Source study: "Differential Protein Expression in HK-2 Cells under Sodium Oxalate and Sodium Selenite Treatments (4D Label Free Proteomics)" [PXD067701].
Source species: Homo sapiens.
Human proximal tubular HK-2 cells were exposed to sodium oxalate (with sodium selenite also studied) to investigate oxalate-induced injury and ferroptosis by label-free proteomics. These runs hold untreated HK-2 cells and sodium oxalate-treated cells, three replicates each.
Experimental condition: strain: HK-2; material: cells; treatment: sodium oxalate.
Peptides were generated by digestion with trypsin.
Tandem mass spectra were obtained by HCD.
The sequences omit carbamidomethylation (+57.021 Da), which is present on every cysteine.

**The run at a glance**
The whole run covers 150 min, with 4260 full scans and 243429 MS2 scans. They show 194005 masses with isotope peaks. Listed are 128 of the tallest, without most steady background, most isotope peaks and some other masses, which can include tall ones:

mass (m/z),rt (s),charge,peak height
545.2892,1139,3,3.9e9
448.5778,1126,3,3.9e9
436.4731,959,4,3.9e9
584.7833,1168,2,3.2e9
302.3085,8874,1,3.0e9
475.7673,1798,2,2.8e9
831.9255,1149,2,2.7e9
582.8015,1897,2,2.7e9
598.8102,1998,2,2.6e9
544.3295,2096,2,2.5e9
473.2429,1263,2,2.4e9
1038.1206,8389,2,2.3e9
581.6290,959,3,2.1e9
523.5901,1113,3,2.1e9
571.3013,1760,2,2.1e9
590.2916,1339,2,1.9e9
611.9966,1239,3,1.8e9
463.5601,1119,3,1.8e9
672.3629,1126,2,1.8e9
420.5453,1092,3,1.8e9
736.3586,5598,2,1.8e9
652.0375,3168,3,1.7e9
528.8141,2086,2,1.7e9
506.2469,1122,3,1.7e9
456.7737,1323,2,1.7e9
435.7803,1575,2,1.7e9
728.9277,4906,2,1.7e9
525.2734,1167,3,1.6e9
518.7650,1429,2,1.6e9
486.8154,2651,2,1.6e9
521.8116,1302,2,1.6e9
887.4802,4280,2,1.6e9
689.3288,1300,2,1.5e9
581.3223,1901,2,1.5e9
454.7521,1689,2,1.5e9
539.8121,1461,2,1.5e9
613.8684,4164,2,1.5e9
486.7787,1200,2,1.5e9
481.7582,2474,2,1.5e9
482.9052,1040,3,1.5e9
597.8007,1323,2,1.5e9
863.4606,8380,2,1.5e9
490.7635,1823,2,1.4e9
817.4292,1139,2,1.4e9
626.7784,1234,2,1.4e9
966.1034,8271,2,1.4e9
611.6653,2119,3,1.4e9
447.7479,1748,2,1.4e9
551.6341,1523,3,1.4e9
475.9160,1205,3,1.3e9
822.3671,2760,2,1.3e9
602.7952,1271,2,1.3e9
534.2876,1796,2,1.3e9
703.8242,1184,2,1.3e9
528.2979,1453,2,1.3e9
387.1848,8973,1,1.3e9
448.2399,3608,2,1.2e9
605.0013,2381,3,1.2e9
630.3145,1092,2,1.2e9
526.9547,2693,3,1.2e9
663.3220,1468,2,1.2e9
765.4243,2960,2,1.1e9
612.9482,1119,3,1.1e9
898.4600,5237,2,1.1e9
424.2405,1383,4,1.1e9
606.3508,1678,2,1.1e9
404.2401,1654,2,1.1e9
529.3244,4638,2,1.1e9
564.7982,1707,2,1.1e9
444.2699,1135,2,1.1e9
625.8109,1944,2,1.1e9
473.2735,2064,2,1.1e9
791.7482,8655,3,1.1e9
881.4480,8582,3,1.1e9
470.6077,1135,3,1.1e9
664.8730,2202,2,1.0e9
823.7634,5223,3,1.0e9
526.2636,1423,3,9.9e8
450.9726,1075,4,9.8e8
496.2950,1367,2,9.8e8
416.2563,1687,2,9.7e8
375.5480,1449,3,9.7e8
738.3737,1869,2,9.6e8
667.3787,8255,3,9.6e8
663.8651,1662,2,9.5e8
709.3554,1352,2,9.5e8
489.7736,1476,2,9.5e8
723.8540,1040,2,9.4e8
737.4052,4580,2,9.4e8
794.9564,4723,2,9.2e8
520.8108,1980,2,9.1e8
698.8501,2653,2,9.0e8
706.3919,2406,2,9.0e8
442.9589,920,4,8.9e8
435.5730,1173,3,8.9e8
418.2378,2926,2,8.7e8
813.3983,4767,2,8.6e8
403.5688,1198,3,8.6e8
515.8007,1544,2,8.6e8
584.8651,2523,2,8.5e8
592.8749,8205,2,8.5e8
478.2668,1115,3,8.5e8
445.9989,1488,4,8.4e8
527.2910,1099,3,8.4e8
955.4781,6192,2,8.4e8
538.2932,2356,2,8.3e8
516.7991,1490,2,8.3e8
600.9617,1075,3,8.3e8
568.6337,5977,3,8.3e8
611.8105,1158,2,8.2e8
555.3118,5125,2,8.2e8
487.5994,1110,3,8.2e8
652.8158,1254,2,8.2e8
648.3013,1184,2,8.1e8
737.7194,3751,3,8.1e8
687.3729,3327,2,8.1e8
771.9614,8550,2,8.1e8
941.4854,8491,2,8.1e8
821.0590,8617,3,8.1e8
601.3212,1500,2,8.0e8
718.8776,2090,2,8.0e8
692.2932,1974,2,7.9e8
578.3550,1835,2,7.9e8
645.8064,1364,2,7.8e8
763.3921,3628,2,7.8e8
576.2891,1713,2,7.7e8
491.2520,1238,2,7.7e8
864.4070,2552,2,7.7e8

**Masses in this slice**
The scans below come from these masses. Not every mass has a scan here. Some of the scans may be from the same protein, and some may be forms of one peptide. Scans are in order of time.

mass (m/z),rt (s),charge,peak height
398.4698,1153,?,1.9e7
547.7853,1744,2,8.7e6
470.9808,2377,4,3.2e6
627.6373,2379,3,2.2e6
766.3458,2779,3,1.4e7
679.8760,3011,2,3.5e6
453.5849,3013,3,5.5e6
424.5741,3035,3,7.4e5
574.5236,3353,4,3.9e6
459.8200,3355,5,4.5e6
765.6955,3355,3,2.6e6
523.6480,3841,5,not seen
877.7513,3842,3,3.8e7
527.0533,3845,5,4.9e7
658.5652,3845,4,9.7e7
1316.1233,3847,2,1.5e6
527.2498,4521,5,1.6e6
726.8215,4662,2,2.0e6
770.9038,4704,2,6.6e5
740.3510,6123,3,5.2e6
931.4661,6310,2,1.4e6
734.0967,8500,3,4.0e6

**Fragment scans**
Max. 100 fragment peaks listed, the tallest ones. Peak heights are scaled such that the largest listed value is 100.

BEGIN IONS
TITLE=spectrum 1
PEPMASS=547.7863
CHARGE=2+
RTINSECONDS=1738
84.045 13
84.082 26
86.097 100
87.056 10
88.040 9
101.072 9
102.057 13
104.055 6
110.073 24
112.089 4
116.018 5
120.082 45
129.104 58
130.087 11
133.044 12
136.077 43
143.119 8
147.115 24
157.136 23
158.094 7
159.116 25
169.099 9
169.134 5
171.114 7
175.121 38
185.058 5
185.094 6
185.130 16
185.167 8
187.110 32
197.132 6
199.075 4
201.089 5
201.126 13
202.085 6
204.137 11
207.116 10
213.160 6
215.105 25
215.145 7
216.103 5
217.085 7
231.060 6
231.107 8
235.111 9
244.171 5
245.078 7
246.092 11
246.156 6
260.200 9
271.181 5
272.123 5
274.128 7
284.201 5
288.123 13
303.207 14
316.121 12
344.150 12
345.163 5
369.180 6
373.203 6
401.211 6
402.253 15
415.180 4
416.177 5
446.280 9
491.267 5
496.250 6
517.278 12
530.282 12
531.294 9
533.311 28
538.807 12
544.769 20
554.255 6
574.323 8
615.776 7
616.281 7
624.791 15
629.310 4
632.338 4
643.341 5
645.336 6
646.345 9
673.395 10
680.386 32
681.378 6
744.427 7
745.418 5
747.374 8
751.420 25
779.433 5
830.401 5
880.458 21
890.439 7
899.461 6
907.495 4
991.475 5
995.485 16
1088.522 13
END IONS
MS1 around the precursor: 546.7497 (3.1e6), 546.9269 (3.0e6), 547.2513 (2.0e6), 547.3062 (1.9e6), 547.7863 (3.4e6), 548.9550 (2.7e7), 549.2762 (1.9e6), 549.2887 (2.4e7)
Annotated peaks: {"175.121": "y1", "246.156": "y2", "446.280": "y4", "533.311": "y5", "680.386": "y6", "751.420": "y7", "880.458": "y8", "995.485": "y9", "215.105": "b2", "344.150": "b3", "415.180": "b4", "158.094": "y1-NH3", "187.110": "a2", "84.045": "E-H2O immonium", "86.097": "L/I immonium", "88.040": "D immonium", "102.057": "E immonium", "112.089": "R-NH3 immonium", "120.082": "F immonium"}
Best candidate: VDEAFSSLAR [99%]
Source protein: Ras-related protein Rab-13 (RAB13, P51153)

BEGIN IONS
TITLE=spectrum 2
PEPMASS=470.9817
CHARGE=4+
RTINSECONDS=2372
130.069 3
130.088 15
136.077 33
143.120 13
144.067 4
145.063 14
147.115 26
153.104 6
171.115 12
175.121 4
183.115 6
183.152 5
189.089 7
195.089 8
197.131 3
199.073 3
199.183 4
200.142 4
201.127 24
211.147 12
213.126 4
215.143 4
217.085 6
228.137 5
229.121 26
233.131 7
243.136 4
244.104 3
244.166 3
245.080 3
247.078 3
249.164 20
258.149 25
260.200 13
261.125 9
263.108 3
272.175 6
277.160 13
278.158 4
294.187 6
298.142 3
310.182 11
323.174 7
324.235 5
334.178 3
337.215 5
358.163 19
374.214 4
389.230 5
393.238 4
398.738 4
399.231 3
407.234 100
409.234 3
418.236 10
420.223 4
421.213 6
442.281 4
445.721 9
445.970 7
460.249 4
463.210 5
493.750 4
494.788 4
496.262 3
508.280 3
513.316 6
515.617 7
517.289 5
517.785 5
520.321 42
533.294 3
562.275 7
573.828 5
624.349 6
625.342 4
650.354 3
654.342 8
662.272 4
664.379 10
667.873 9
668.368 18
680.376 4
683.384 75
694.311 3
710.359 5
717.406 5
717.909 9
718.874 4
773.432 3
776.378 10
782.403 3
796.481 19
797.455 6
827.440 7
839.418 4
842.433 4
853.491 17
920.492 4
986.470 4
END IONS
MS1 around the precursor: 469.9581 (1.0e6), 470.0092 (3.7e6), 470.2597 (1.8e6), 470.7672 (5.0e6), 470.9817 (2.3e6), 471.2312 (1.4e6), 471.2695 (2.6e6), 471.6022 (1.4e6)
Annotated peaks: {"147.115": "y1", "294.187": "y2", "197.131": "y3^2+", "508.280": "y4", "323.174": "y5^2+", "782.403": "y6", "839.418": "y7", "493.750": "y8^2+", "562.275": "y9^2+", "654.342": "y11^2+", "718.874": "y12^2+", "776.378": "y13^2+", "130.088": "y1-NH3", "277.160": "y2-NH3", "710.359": "y12-NH3^2+", "171.115": "a2"}
Best candidate: TPMDEALHFGHHDVFK [90%]
Source protein: Glutaminase kidney isoform, mitochondrial (GLS, O94925)

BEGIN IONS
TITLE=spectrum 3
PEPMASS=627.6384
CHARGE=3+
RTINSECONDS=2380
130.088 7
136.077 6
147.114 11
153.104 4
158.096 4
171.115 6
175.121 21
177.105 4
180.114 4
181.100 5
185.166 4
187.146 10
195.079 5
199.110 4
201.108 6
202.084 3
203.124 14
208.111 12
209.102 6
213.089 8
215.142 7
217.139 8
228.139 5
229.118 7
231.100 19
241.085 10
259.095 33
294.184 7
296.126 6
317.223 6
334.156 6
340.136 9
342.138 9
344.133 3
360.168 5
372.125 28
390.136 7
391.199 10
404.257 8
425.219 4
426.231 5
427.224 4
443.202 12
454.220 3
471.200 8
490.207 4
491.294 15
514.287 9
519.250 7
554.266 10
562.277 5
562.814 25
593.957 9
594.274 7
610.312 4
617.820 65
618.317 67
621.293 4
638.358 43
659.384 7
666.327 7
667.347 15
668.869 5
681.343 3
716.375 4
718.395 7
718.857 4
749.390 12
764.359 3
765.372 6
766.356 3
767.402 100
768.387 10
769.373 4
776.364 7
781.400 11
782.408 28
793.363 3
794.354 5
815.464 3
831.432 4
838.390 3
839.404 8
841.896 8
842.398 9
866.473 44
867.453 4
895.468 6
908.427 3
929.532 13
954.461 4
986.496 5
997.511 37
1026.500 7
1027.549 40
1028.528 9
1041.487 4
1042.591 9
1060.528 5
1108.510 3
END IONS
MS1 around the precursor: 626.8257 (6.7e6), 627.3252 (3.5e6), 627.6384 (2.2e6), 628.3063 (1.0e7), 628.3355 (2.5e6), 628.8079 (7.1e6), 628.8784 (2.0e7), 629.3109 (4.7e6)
The same neutral mass as scan 2, in a different charge state and at about the same time. Shared peaks include that scan's y1, y2, y6, y7, y9^2+ and y13^2+.
Annotated peaks: {"147.114": "y1", "294.184": "y2", "782.408": "y6", "839.404": "y7", "986.496": "y8", "562.277": "y9^2+", "718.857": "y12^2+", "776.364": "y13^2+", "841.896": "y14^2+", "199.110": "b2", "794.354": "b14^2+", "130.088": "y1-NH3", "765.372": "y6-NH3", "610.312": "y10-NH3^2+", "181.100": "b2-H2O", "171.115": "a2", "842.398": "y14^2+ iso1"}
Best candidate: TPMDEALHFGHHDVFK [70%]; alternatively other [30%]
Source protein: Glutaminase kidney isoform, mitochondrial (GLS, O94925), if the peptide is right

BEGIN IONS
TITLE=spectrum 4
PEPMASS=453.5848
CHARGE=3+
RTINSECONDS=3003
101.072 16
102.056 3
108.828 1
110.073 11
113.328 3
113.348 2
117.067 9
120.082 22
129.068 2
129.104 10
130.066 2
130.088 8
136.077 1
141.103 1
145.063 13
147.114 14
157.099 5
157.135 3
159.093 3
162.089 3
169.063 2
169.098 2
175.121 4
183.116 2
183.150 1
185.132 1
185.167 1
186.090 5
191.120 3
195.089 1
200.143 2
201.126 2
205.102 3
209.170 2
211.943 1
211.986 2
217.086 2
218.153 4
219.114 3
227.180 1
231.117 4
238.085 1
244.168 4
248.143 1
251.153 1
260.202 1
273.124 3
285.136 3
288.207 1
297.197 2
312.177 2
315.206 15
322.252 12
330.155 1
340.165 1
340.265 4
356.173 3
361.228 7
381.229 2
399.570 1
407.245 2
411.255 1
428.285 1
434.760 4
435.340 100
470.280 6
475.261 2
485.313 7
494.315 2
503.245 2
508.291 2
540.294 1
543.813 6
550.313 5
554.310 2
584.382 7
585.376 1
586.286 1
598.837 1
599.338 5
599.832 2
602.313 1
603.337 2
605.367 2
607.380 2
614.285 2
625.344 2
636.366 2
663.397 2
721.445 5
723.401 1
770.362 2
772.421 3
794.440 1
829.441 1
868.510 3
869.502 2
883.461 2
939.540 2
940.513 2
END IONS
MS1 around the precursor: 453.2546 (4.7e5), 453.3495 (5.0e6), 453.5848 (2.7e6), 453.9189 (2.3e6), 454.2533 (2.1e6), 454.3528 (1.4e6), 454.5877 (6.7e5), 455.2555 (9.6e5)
Annotated peaks: {"147.114": "y1", "218.153": "y2", "315.206": "y3", "428.285": "y4", "485.313": "y5", "584.382": "y6", "721.445": "y7", "361.228": "y7^2+", "868.510": "y8", "434.760": "y8^2+", "939.540": "y9", "470.280": "y9^2+", "543.813": "y10^2+", "636.366": "y12^2+", "145.063": "b2", "273.124": "b3", "129.104": "y1-H2O", "130.088": "y1-NH3", "200.143": "y2-H2O", "201.126": "y2-NH3", "297.197": "y3-H2O", "599.338": "y11-NH3^2+", "117.067": "a2", "356.173": "int. AFH", "407.245": "int. HVGL", "503.245": "int. FAFH", "101.072": "Q immonium", "110.073": "H immonium", "120.082": "F immonium"}
Best candidate: SGQFAFHVGLPAK [99%]
Source protein: Glutaminase kidney isoform, mitochondrial (GLS, O94925) (or a close relative)

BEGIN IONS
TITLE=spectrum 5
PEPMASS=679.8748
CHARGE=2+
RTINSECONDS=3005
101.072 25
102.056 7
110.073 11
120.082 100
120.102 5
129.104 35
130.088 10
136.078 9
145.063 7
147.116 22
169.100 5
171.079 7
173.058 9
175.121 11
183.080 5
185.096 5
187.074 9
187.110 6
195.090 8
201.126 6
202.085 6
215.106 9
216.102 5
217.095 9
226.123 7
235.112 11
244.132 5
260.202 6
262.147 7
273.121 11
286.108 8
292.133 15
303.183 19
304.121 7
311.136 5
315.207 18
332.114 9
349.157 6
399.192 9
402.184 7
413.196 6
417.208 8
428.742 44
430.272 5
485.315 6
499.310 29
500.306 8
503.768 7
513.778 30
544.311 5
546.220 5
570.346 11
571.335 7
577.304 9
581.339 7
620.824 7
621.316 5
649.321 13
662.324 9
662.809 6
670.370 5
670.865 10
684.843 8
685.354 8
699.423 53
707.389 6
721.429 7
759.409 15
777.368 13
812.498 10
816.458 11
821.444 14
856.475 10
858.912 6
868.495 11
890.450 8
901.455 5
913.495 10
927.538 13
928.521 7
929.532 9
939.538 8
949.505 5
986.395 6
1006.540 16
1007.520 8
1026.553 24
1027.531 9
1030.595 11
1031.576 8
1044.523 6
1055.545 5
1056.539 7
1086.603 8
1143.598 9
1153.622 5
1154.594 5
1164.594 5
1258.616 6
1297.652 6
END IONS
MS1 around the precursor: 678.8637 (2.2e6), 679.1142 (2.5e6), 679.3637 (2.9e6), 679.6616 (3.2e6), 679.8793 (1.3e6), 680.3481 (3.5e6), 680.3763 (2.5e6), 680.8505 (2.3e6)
The same neutral mass as scan 4, in a different charge state and at about the same time. The peaks in common include scan 4's b2, b3, y3, y5, y7, y8 and y9.
Annotated peaks: {"315.207": "y3", "485.315": "y5", "721.429": "y7", "868.495": "y8", "939.538": "y9", "1086.603": "y10", "145.063": "b2", "273.121": "b3", "1044.523": "b10", "130.088": "y1-NH3", "201.126": "y2-NH3", "402.184": "b4-H2O", "670.865": "precursor-H2O^2+", "101.072": "Q immonium", "110.073": "H immonium", "120.082": "F immonium"}
Best candidate: SGQFAFHVGLPAK [85%]; alternatively other [15%]
Source protein: Glutaminase kidney isoform, mitochondrial (GLS, O94925) (or a close relative)

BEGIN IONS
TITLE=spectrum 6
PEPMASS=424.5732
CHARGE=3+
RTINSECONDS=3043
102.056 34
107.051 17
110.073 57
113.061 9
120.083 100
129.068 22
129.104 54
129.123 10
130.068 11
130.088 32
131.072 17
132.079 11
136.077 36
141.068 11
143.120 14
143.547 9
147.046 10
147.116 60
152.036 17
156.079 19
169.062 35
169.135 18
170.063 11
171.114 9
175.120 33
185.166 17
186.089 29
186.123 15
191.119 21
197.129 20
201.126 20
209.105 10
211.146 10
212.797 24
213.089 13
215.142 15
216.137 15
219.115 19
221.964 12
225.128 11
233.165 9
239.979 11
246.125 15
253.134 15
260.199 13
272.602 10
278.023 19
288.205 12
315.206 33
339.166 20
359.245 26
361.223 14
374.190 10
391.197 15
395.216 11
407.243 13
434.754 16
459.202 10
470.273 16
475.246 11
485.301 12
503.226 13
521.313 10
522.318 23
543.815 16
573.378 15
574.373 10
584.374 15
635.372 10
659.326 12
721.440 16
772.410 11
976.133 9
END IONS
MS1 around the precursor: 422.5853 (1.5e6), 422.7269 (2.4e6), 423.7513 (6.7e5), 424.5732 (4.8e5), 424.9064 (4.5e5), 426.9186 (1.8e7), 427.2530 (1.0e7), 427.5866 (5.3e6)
Relative to scan 4, the neutral mass is about 87.03 Da lighter. Recurring here: scan 4's y3, y5, y6, y7, y7^2+, y8^2+, y9^2+ and y10^2+. Shifted by that mass: that scan's b3 to 186.089 (b2 here).
Annotated peaks: {"147.116": "y1", "315.206": "y3", "485.301": "y5", "584.374": "y6", "721.440": "y7", "361.223": "y7^2+", "434.754": "y8^2+", "470.273": "y9^2+", "543.815": "y10^2+", "186.089": "b2", "129.104": "y1-H2O", "130.088": "y1-NH3", "201.126": "y2-NH3", "169.062": "b2-NH3", "407.243": "int. HVGL", "110.073": "H immonium", "120.083": "F immonium", "170.063": "b2-NH3 iso1"}
Best candidate: GQFAFHVGLPAK [99%]
Source protein: Glutaminase kidney isoform, mitochondrial (GLS, O94925) (or a close relative)

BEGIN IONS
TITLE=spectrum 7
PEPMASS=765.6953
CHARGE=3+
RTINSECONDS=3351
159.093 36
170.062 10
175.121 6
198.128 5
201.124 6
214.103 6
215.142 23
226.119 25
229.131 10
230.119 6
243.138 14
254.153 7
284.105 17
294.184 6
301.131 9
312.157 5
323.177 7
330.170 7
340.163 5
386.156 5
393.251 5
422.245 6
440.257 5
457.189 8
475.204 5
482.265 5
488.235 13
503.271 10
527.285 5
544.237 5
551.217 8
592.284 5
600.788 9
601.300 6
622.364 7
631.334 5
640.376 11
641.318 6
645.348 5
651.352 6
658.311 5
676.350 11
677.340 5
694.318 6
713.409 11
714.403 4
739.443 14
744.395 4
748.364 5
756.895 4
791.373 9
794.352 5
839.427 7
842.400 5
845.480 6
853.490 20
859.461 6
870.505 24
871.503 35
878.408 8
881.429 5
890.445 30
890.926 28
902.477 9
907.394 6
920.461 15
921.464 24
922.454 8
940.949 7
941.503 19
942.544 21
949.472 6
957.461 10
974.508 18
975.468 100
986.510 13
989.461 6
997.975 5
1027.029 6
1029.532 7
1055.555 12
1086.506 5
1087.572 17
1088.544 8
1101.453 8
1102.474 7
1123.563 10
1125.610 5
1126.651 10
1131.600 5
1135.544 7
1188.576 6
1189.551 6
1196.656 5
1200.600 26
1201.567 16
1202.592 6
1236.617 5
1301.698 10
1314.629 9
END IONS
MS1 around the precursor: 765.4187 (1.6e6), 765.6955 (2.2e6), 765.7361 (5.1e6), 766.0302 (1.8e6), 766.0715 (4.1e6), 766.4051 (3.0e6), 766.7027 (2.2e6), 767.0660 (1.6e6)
Relative to scan 2, the neutral mass is about 414.17 Da heavier. Shared peaks include scan 2's y2, y5^2+ and y7.
Annotated peaks: {"294.184": "y2", "393.251": "y3", "645.348": "y5", "323.177": "y5^2+", "839.427": "y7", "986.510": "y8", "1123.563": "y9", "1236.617": "y10", "940.949": "y16^2+", "997.975": "y17^2+", "301.131": "b2", "881.429": "y15-H2O^2+", "989.461": "y17-NH3^2+", "284.105": "b2-NH3", "159.093": "W immonium"}
Best candidate: WNNTPMDEALHFGHHDVFK [90%]
Source protein: Glutaminase kidney isoform, mitochondrial (GLS, O94925)

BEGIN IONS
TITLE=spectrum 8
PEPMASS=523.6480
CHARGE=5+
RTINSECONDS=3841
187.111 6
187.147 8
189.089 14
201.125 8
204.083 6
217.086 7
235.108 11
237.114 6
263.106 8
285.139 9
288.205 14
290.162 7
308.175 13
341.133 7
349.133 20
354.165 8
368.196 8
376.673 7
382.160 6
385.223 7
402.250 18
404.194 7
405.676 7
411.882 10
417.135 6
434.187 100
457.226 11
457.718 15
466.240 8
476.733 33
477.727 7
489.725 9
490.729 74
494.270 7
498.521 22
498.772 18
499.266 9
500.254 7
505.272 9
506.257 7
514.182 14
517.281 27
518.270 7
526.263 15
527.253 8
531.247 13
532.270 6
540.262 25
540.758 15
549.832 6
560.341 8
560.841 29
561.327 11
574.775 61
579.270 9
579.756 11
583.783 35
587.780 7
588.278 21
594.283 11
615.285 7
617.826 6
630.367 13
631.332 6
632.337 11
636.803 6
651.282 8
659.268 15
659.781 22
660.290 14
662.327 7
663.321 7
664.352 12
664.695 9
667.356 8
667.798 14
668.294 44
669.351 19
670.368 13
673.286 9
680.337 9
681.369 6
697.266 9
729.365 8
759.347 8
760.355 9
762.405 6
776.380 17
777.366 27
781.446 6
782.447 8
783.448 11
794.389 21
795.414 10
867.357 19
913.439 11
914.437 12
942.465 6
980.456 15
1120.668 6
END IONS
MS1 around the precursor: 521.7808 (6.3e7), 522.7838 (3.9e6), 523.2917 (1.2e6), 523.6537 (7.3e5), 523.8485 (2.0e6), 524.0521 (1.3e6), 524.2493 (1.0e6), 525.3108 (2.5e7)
Annotated peaks: {"288.205": "y2", "402.250": "y3", "517.281": "y4", "680.337": "y5", "777.366": "y6", "914.437": "y7", "457.718": "y7^2+", "531.247": "y8^2+", "588.278": "y9^2+", "668.294": "y10^2+", "308.175": "b3", "615.285": "b5", "376.673": "b6^2+", "867.357": "b7", "434.187": "b7^2+", "980.456": "b8", "490.729": "b8^2+", "540.262": "b9^2+", "583.783": "b10^2+", "385.223": "y3-NH3", "499.266": "y4-H2O", "500.254": "y4-NH3", "662.327": "y5-H2O", "663.321": "y5-NH3", "759.347": "y6-H2O", "579.270": "y9-H2O^2+", "579.756": "y9-NH3^2+", "659.268": "y10-H2O^2+", "659.781": "y10-NH3^2+", "290.162": "b3-H2O", "574.775": "b10-H2O^2+", "187.111": "int. VS", "201.125": "int. SL", "285.139": "int. HF"}
Best candidate: GIHFCHDLVSLCNFHN[Ammonia-loss]YDNLR [45%]; alternatively GIHFCHDLVSLCN[Ammonia-loss]FHNYDNLR [25%]; alternatively other [30%]
These differ only in where the modification sits.
Source protein: Glutaminase kidney isoform, mitochondrial (GLS, O94925), if the peptide is right

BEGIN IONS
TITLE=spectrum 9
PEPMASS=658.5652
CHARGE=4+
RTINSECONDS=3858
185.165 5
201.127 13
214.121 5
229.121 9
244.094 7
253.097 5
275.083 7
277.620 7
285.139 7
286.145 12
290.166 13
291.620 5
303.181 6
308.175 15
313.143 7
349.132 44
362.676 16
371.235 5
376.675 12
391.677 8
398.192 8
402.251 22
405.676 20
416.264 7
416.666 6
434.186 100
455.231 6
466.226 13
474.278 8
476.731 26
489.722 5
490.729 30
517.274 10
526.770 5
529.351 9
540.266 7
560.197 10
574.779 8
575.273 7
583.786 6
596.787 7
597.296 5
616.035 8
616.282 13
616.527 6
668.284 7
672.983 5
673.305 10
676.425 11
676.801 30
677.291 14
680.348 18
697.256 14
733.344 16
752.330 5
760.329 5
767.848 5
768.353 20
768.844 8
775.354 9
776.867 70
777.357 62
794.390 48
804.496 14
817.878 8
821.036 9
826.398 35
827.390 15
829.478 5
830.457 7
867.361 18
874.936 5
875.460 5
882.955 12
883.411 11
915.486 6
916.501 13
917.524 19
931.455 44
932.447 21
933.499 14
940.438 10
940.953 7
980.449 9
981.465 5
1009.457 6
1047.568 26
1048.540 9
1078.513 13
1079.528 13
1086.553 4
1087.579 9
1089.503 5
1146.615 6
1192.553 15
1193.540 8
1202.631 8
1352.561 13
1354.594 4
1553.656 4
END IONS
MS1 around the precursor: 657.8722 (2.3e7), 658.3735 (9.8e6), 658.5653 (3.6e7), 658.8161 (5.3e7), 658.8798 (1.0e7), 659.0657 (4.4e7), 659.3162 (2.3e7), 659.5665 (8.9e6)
Annotated peaks: {"402.251": "y3", "517.274": "y4", "680.348": "y5", "794.390": "y6", "931.455": "y7", "466.226": "y7^2+", "1078.513": "y8", "1192.553": "y9", "596.787": "y9^2+", "398.192": "y9^3+", "1352.561": "y10", "676.801": "y10^2+", "733.344": "y11^2+", "776.867": "y12^2+", "826.398": "y13^2+", "882.955": "y14^2+", "940.438": "y15^2+", "672.983": "y16^3+", "775.354": "y18^3+", "821.036": "y19^3+", "616.035": "y19^4+", "308.175": "b3", "752.330": "b6", "376.675": "b6^2+", "867.361": "b7", "434.186": "b7^2+", "980.449": "b8", "490.729": "b8^2+", "1079.528": "b9", "540.266": "b9^2+", "583.786": "b10^2+", "777.357": "b13^2+", "668.284": "y10-NH3^2+", "767.848": "y12-H2O^2+", "817.878": "y13-NH3^2+", "290.166": "b3-H2O", "574.779": "b10-H2O^2+", "768.353": "b13-H2O^2+", "768.844": "b13-NH3^2+", "201.127": "int. SL", "229.121": "int. DL", "253.097": "int. HD", "275.083": "int. CN", "285.139": "int. HF", "560.197": "int. FCHD", "616.282": "y19^4+ iso1"}
Best candidate: GIHFCHDLVSLCNFHNYDNLR [99%]
Source protein: Glutaminase kidney isoform, mitochondrial (GLS, O94925)

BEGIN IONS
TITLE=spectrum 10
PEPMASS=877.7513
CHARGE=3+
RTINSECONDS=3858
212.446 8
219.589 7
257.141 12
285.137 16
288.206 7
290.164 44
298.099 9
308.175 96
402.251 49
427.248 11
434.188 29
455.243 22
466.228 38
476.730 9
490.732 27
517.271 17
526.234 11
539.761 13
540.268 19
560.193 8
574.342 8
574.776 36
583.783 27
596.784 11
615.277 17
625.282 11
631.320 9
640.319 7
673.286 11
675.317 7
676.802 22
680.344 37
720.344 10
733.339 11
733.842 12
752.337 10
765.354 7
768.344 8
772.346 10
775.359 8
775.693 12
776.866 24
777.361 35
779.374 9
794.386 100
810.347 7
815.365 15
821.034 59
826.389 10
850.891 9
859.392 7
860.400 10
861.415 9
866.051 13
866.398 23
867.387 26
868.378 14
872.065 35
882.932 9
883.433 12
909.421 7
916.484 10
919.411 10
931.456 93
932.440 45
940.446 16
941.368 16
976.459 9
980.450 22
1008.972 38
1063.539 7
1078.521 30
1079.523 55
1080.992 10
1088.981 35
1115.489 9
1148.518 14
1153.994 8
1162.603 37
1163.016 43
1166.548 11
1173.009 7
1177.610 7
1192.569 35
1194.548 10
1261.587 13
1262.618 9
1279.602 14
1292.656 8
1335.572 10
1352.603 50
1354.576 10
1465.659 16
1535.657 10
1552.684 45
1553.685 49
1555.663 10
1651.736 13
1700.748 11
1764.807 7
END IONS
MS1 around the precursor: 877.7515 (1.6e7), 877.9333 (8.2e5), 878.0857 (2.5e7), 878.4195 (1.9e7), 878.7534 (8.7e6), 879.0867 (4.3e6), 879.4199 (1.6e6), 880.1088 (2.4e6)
Same neutral mass as scan 9, in a different charge state and at about the same time. Shared peaks include that scan's y9, y9^2+, y10^2+, y11^2+, y12^2+, y13^2+, y15^2+ and y18^3+.
Annotated peaks: {"288.206": "y2", "402.251": "y3", "517.271": "y4", "680.344": "y5", "794.386": "y6", "931.456": "y7", "466.228": "y7^2+", "1078.521": "y8", "539.761": "y8^2+", "1192.569": "y9", "596.784": "y9^2+", "1352.603": "y10", "676.802": "y10^2+", "1465.659": "y11", "733.339": "y11^2+", "1552.684": "y12", "776.866": "y12^2+", "1651.736": "y13", "826.389": "y13^2+", "882.932": "y14^2+", "940.446": "y15^2+", "1008.972": "y16^2+", "1088.981": "y17^2+", "775.359": "y18^3+", "308.175": "b3", "455.243": "b4", "615.277": "b5", "752.337": "b6", "434.188": "b7^2+", "980.450": "b8", "490.732": "b8^2+", "1079.523": "b9", "540.268": "b9^2+", "1166.548": "b10", "583.783": "b10^2+", "1279.602": "b11", "640.319": "b11^2+", "720.344": "b12^2+", "1553.685": "b13", "777.361": "b13^2+", "1700.748": "b14", "850.891": "b14^2+", "919.411": "b15^2+", "976.459": "b16^2+", "1115.489": "b18^2+", "1335.572": "y10-NH3", "1535.657": "y12-NH3", "1153.994": "y18-NH3^2+", "290.164": "b3-H2O", "1148.518": "b10-H2O", "574.776": "b10-H2O^2+", "631.320": "b11-H2O^2+", "768.344": "b13-H2O^2+", "427.248": "a4", "872.065": "precursor-NH3^3+", "257.141": "int. HF-CO", "285.137": "int. HF", "298.099": "int. CH", "733.842": "y11^2+ iso1", "775.693": "y18^3+ iso1", "883.433": "y14^2+ iso1"}
Best candidate: GIHFCHDLVSLCNFHNYDNLR [99%]
Source protein: Glutaminase kidney isoform, mitochondrial (GLS, O94925)

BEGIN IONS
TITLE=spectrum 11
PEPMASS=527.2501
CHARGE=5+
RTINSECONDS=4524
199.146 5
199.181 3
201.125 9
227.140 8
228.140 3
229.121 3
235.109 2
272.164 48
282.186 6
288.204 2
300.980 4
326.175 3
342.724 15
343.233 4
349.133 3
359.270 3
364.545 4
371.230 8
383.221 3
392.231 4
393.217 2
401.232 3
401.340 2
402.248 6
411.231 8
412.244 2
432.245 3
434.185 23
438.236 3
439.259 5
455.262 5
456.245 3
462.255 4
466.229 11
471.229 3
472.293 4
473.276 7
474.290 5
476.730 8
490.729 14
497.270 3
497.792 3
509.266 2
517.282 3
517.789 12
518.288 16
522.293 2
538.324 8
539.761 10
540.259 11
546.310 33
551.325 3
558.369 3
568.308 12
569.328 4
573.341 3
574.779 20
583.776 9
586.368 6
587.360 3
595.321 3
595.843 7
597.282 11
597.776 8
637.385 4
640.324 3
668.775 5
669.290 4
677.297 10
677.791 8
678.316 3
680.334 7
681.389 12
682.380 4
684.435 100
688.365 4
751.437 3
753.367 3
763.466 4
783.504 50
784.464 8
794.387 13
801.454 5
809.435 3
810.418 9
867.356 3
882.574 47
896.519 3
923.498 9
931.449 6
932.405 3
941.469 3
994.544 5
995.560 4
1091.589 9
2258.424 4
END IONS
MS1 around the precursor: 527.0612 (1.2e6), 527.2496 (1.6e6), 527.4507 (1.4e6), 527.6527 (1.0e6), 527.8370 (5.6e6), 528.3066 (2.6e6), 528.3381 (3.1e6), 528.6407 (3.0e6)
Annotated peaks: {"288.204": "y2", "402.248": "y3", "517.282": "y4", "680.334": "y5", "794.387": "y6", "931.449": "y7", "466.229": "y7^2+", "539.761": "y8^2+", "597.282": "y9^2+", "677.297": "y10^2+", "867.356": "b7", "434.185": "b7^2+", "490.729": "b8^2+", "540.259": "b9^2+", "583.776": "b10^2+", "640.324": "b11^2+", "668.775": "y10-NH3^2+", "932.405": "y15-NH3^2+", "574.779": "b10-H2O^2+"}
Best candidate: GIHFCHDLVSLCN[Deamidated]FHNYDNLR [40%]; alternatively other [60%]
Source protein: Glutaminase kidney isoform, mitochondrial (GLS, O94925), if the peptide is right

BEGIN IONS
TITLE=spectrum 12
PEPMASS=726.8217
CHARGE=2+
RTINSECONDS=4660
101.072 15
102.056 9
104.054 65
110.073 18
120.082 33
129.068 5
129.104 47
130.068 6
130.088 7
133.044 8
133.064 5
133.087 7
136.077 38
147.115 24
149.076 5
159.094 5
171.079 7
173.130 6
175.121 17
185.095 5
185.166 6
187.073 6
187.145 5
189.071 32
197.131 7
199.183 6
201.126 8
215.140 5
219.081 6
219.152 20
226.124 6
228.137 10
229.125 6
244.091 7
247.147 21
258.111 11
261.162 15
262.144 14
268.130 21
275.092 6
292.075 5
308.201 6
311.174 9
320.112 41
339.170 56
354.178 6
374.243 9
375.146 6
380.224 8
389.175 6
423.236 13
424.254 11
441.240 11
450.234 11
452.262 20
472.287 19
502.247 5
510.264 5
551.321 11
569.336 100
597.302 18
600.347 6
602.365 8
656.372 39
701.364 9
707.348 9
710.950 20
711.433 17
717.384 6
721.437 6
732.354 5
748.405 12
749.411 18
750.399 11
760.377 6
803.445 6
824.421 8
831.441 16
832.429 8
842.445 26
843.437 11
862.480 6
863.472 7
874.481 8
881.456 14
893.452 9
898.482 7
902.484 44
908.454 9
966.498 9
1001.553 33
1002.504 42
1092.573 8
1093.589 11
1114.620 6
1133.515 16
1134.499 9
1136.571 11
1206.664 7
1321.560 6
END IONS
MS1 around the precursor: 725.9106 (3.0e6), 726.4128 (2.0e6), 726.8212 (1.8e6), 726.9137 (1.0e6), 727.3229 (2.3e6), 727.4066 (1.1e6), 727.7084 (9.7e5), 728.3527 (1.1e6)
Annotated peaks: {"147.115": "y1", "262.144": "y2", "472.287": "y4", "569.336": "y5", "656.372": "y6", "842.445": "y7", "1133.515": "y9", "1321.560": "y11", "189.071": "b2", "320.112": "b3", "129.104": "y1-H2O", "130.088": "y1-NH3", "551.321": "y5-H2O", "824.421": "y7-H2O", "308.201": "int. PPL", "104.054": "M immonium", "133.044": "C(cam) immonium", "159.094": "W immonium"}
Best candidate: MGMMCWSPPLDK [99%]
Source protein: Glutaminase kidney isoform, mitochondrial (GLS, O94925)

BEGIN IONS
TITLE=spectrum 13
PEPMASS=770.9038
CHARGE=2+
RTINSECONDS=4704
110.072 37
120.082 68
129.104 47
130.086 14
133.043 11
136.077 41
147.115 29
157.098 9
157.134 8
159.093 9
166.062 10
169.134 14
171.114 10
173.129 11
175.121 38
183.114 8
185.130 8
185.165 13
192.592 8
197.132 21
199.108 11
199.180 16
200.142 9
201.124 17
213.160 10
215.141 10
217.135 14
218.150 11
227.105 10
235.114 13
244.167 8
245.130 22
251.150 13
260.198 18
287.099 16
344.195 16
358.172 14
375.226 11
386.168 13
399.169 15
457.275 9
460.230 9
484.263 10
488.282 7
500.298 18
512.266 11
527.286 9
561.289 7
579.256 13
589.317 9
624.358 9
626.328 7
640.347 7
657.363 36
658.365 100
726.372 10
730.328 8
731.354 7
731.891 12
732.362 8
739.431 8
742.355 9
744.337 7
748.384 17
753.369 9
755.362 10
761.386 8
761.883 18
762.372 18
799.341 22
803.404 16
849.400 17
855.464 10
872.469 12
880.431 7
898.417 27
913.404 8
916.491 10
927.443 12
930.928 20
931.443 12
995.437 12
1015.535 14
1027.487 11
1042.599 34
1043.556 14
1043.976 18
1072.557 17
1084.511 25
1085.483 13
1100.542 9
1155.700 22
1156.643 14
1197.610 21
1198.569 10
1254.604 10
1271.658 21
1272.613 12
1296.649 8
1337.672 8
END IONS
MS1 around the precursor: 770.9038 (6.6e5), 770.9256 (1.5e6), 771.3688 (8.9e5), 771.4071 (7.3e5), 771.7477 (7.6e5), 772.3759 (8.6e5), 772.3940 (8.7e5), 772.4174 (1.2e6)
Annotated peaks: {"147.115": "y1", "579.256": "y5", "799.341": "y7", "898.417": "y8", "1084.511": "y10", "1197.610": "y11", "1296.649": "y12", "245.130": "b2", "344.195": "b3", "457.275": "b4", "1337.672": "b12", "129.104": "y1-H2O", "130.086": "y1-NH3", "217.135": "a2", "761.883": "precursor-H2O^2+", "762.372": "precursor-NH3^2+", "120.082": "F immonium", "133.043": "C(cam) immonium", "136.077": "Y immonium"}
Best candidate: FPVISVVGYTNCGK [99%]
Source protein: Putative GTP-binding protein 6 (GTPBP6, O43824)

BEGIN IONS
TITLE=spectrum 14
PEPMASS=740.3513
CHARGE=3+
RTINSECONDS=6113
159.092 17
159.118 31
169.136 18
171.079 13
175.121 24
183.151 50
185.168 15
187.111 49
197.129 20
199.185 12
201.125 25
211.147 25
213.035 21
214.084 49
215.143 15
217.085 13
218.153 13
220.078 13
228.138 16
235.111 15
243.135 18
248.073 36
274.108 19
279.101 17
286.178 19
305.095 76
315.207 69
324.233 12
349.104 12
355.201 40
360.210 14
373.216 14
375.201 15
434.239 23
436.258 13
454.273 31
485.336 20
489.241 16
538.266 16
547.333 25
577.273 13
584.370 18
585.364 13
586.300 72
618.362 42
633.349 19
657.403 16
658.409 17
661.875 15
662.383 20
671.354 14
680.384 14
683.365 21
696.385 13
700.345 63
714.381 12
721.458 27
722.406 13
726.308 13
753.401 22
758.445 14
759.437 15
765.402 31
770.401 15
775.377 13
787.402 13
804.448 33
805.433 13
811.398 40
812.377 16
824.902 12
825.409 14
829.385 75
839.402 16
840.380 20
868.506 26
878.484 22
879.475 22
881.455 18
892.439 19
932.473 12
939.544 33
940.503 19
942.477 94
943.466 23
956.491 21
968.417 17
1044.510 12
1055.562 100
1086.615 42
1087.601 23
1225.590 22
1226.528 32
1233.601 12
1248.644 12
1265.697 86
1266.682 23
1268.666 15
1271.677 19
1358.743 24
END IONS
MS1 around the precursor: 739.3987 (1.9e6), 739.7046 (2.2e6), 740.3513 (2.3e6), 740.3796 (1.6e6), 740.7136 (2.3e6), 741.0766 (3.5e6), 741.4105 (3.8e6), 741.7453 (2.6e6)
Against scan 5, this peptide measures about 860.30 Da heavier. Shared peaks include that scan's y3, y8, y9 and y10.
Annotated peaks: {"218.153": "y2", "315.207": "y3", "584.370": "y6", "868.506": "y8", "939.544": "y9", "1086.615": "y10", "1271.677": "y12", "1358.743": "y13", "753.401": "y14^2+", "892.439": "y16^2+", "248.073": "b2", "305.095": "b3", "201.125": "y2-NH3", "671.354": "y13-NH3^2+", "220.078": "a2"}
Best candidate: SCGMYDFSGQFAFHVGLPAK [99%]
Source protein: Glutaminase kidney isoform, mitochondrial (GLS, O94925) (or a close relative)

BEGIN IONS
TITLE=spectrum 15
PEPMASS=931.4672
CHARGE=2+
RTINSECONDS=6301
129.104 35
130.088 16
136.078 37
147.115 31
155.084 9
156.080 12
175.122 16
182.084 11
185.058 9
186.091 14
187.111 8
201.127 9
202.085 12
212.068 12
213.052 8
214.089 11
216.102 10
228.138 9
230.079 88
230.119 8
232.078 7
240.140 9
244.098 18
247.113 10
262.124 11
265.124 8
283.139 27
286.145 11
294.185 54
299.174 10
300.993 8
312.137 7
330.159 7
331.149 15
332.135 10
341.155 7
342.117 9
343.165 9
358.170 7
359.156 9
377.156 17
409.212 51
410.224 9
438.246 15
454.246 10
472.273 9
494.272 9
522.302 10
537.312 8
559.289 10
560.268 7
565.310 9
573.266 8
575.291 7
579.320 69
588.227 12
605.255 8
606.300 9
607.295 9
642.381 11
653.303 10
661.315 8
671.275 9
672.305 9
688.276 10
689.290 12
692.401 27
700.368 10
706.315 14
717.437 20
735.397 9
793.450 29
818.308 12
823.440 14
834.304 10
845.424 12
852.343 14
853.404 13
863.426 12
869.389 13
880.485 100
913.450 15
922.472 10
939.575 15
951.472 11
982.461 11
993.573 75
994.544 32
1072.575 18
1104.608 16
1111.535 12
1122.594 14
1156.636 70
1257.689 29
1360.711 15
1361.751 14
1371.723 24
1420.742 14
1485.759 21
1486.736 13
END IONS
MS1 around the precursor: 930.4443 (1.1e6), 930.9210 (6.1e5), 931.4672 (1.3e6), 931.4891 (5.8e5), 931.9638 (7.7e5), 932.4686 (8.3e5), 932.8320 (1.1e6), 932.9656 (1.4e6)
Annotated peaks: {"147.115": "y1", "294.185": "y2", "409.212": "y3", "522.302": "y4", "579.320": "y5", "692.401": "y6", "793.450": "y7", "880.485": "y8", "993.573": "y9", "1156.636": "y10", "1257.689": "y11", "1371.723": "y12", "1485.759": "y13", "230.079": "b2", "377.156": "b3", "129.104": "y1-H2O", "130.088": "y1-NH3", "212.068": "b2-H2O", "213.052": "b2-NH3", "688.276": "b6-H2O", "202.085": "a2", "922.472": "precursor-H2O^2+", "201.127": "int. IS", "136.078": "Y immonium"}
Best candidate: DNFNNTYISTIGIDFK [99%]
Source protein: Ras-related protein Rab-13 (RAB13, P51153)

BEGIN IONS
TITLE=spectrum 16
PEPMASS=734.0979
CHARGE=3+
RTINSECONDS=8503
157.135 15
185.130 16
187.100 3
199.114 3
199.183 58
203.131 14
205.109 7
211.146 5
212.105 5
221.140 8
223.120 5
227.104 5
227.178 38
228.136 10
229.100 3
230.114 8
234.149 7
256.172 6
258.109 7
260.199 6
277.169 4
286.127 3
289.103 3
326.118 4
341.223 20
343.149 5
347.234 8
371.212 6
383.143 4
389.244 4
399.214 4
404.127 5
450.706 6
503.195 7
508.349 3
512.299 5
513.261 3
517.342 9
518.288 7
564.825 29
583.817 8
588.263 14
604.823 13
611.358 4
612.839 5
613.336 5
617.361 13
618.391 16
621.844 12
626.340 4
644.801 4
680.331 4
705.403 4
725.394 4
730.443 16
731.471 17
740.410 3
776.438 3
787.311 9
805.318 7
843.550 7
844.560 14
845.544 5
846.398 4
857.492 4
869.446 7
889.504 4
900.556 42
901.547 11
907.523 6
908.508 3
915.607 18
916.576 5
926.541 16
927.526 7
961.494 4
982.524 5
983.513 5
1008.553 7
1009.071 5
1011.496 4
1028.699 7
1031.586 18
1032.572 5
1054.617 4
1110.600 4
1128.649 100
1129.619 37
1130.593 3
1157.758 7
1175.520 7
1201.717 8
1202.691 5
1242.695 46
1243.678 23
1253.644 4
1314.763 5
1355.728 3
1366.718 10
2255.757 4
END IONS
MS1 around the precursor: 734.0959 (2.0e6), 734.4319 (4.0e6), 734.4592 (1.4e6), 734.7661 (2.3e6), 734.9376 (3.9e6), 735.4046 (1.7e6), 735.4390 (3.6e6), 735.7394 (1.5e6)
Annotated peaks: {"926.541": "y8", "1054.617": "y9", "1201.717": "y10", "1314.763": "y11", "907.523": "y16^2+", "1008.553": "y18^2+", "185.130": "b2", "908.508": "y8-H2O", "157.135": "a2"}
Best candidate: ALAMTALDVIFKPELLEGIR [90%]
Source protein: Xaa-Arg dipeptidase (PM20D2, Q8IYS1)

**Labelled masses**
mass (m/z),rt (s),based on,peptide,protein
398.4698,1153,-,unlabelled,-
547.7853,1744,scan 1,VDEAFSSLAR,RAB13
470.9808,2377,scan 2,TPMDEALHFGHHDVFK,GLS
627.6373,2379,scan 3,TPMDEALHFGHHDVFK (uncertain),"GLS, if the peptide is right"
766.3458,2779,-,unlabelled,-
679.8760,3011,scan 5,SGQFAFHVGLPAK,GLS (or a close relative)
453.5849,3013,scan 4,SGQFAFHVGLPAK,GLS (or a close relative)
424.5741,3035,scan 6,GQFAFHVGLPAK,GLS (or a close relative)
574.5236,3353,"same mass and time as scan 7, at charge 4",WNNTPMDEALHFGHHDVFK,GLS
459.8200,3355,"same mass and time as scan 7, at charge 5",WNNTPMDEALHFGHHDVFK,GLS
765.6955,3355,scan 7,WNNTPMDEALHFGHHDVFK,GLS
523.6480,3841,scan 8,GIHFCHDLVSLCNFHN[Ammonia-loss]YDNLR (only a guess),"GLS, if the peptide is right"
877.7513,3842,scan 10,GIHFCHDLVSLCNFHNYDNLR,GLS
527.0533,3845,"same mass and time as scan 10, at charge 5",GIHFCHDLVSLCNFHNYDNLR,GLS
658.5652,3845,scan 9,GIHFCHDLVSLCNFHNYDNLR,GLS
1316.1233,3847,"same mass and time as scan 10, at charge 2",GIHFCHDLVSLCNFHNYDNLR,GLS
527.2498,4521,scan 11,GIHFCHDLVSLCN[Deamidated]FHNYDNLR (only a guess),"GLS, if the peptide is right"
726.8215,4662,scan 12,MGMMCWSPPLDK,GLS
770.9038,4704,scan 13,FPVISVVGYTNCGK,GTPBP6
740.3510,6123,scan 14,SCGMYDFSGQFAFHVGLPAK,GLS (or a close relative)
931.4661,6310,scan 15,DNFNNTYISTIGIDFK,RAB13
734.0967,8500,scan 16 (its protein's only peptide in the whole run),ALAMTALDVIFKPELLEGIR,PM20D2 (rests on one peptide)

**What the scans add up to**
- Scans 1 and 15: 2 peptides of Ras-related protein Rab-13 (RAB13, P51153). These scans cover residues 31-46 and 158-167 of its 203 residues.
- Scans 2, 4, 5, 6, 7, 9, 10, 12 and 14: 7 peptides of Glutaminase kidney isoform, mitochondrial (GLS, O94925). These scans cover residues 462-481, 496-507, 514-534 and 619-637 of its 669 residues. 3 of the peptides could also come from a close relative. Scans 3, 8 and 11 may belong here too.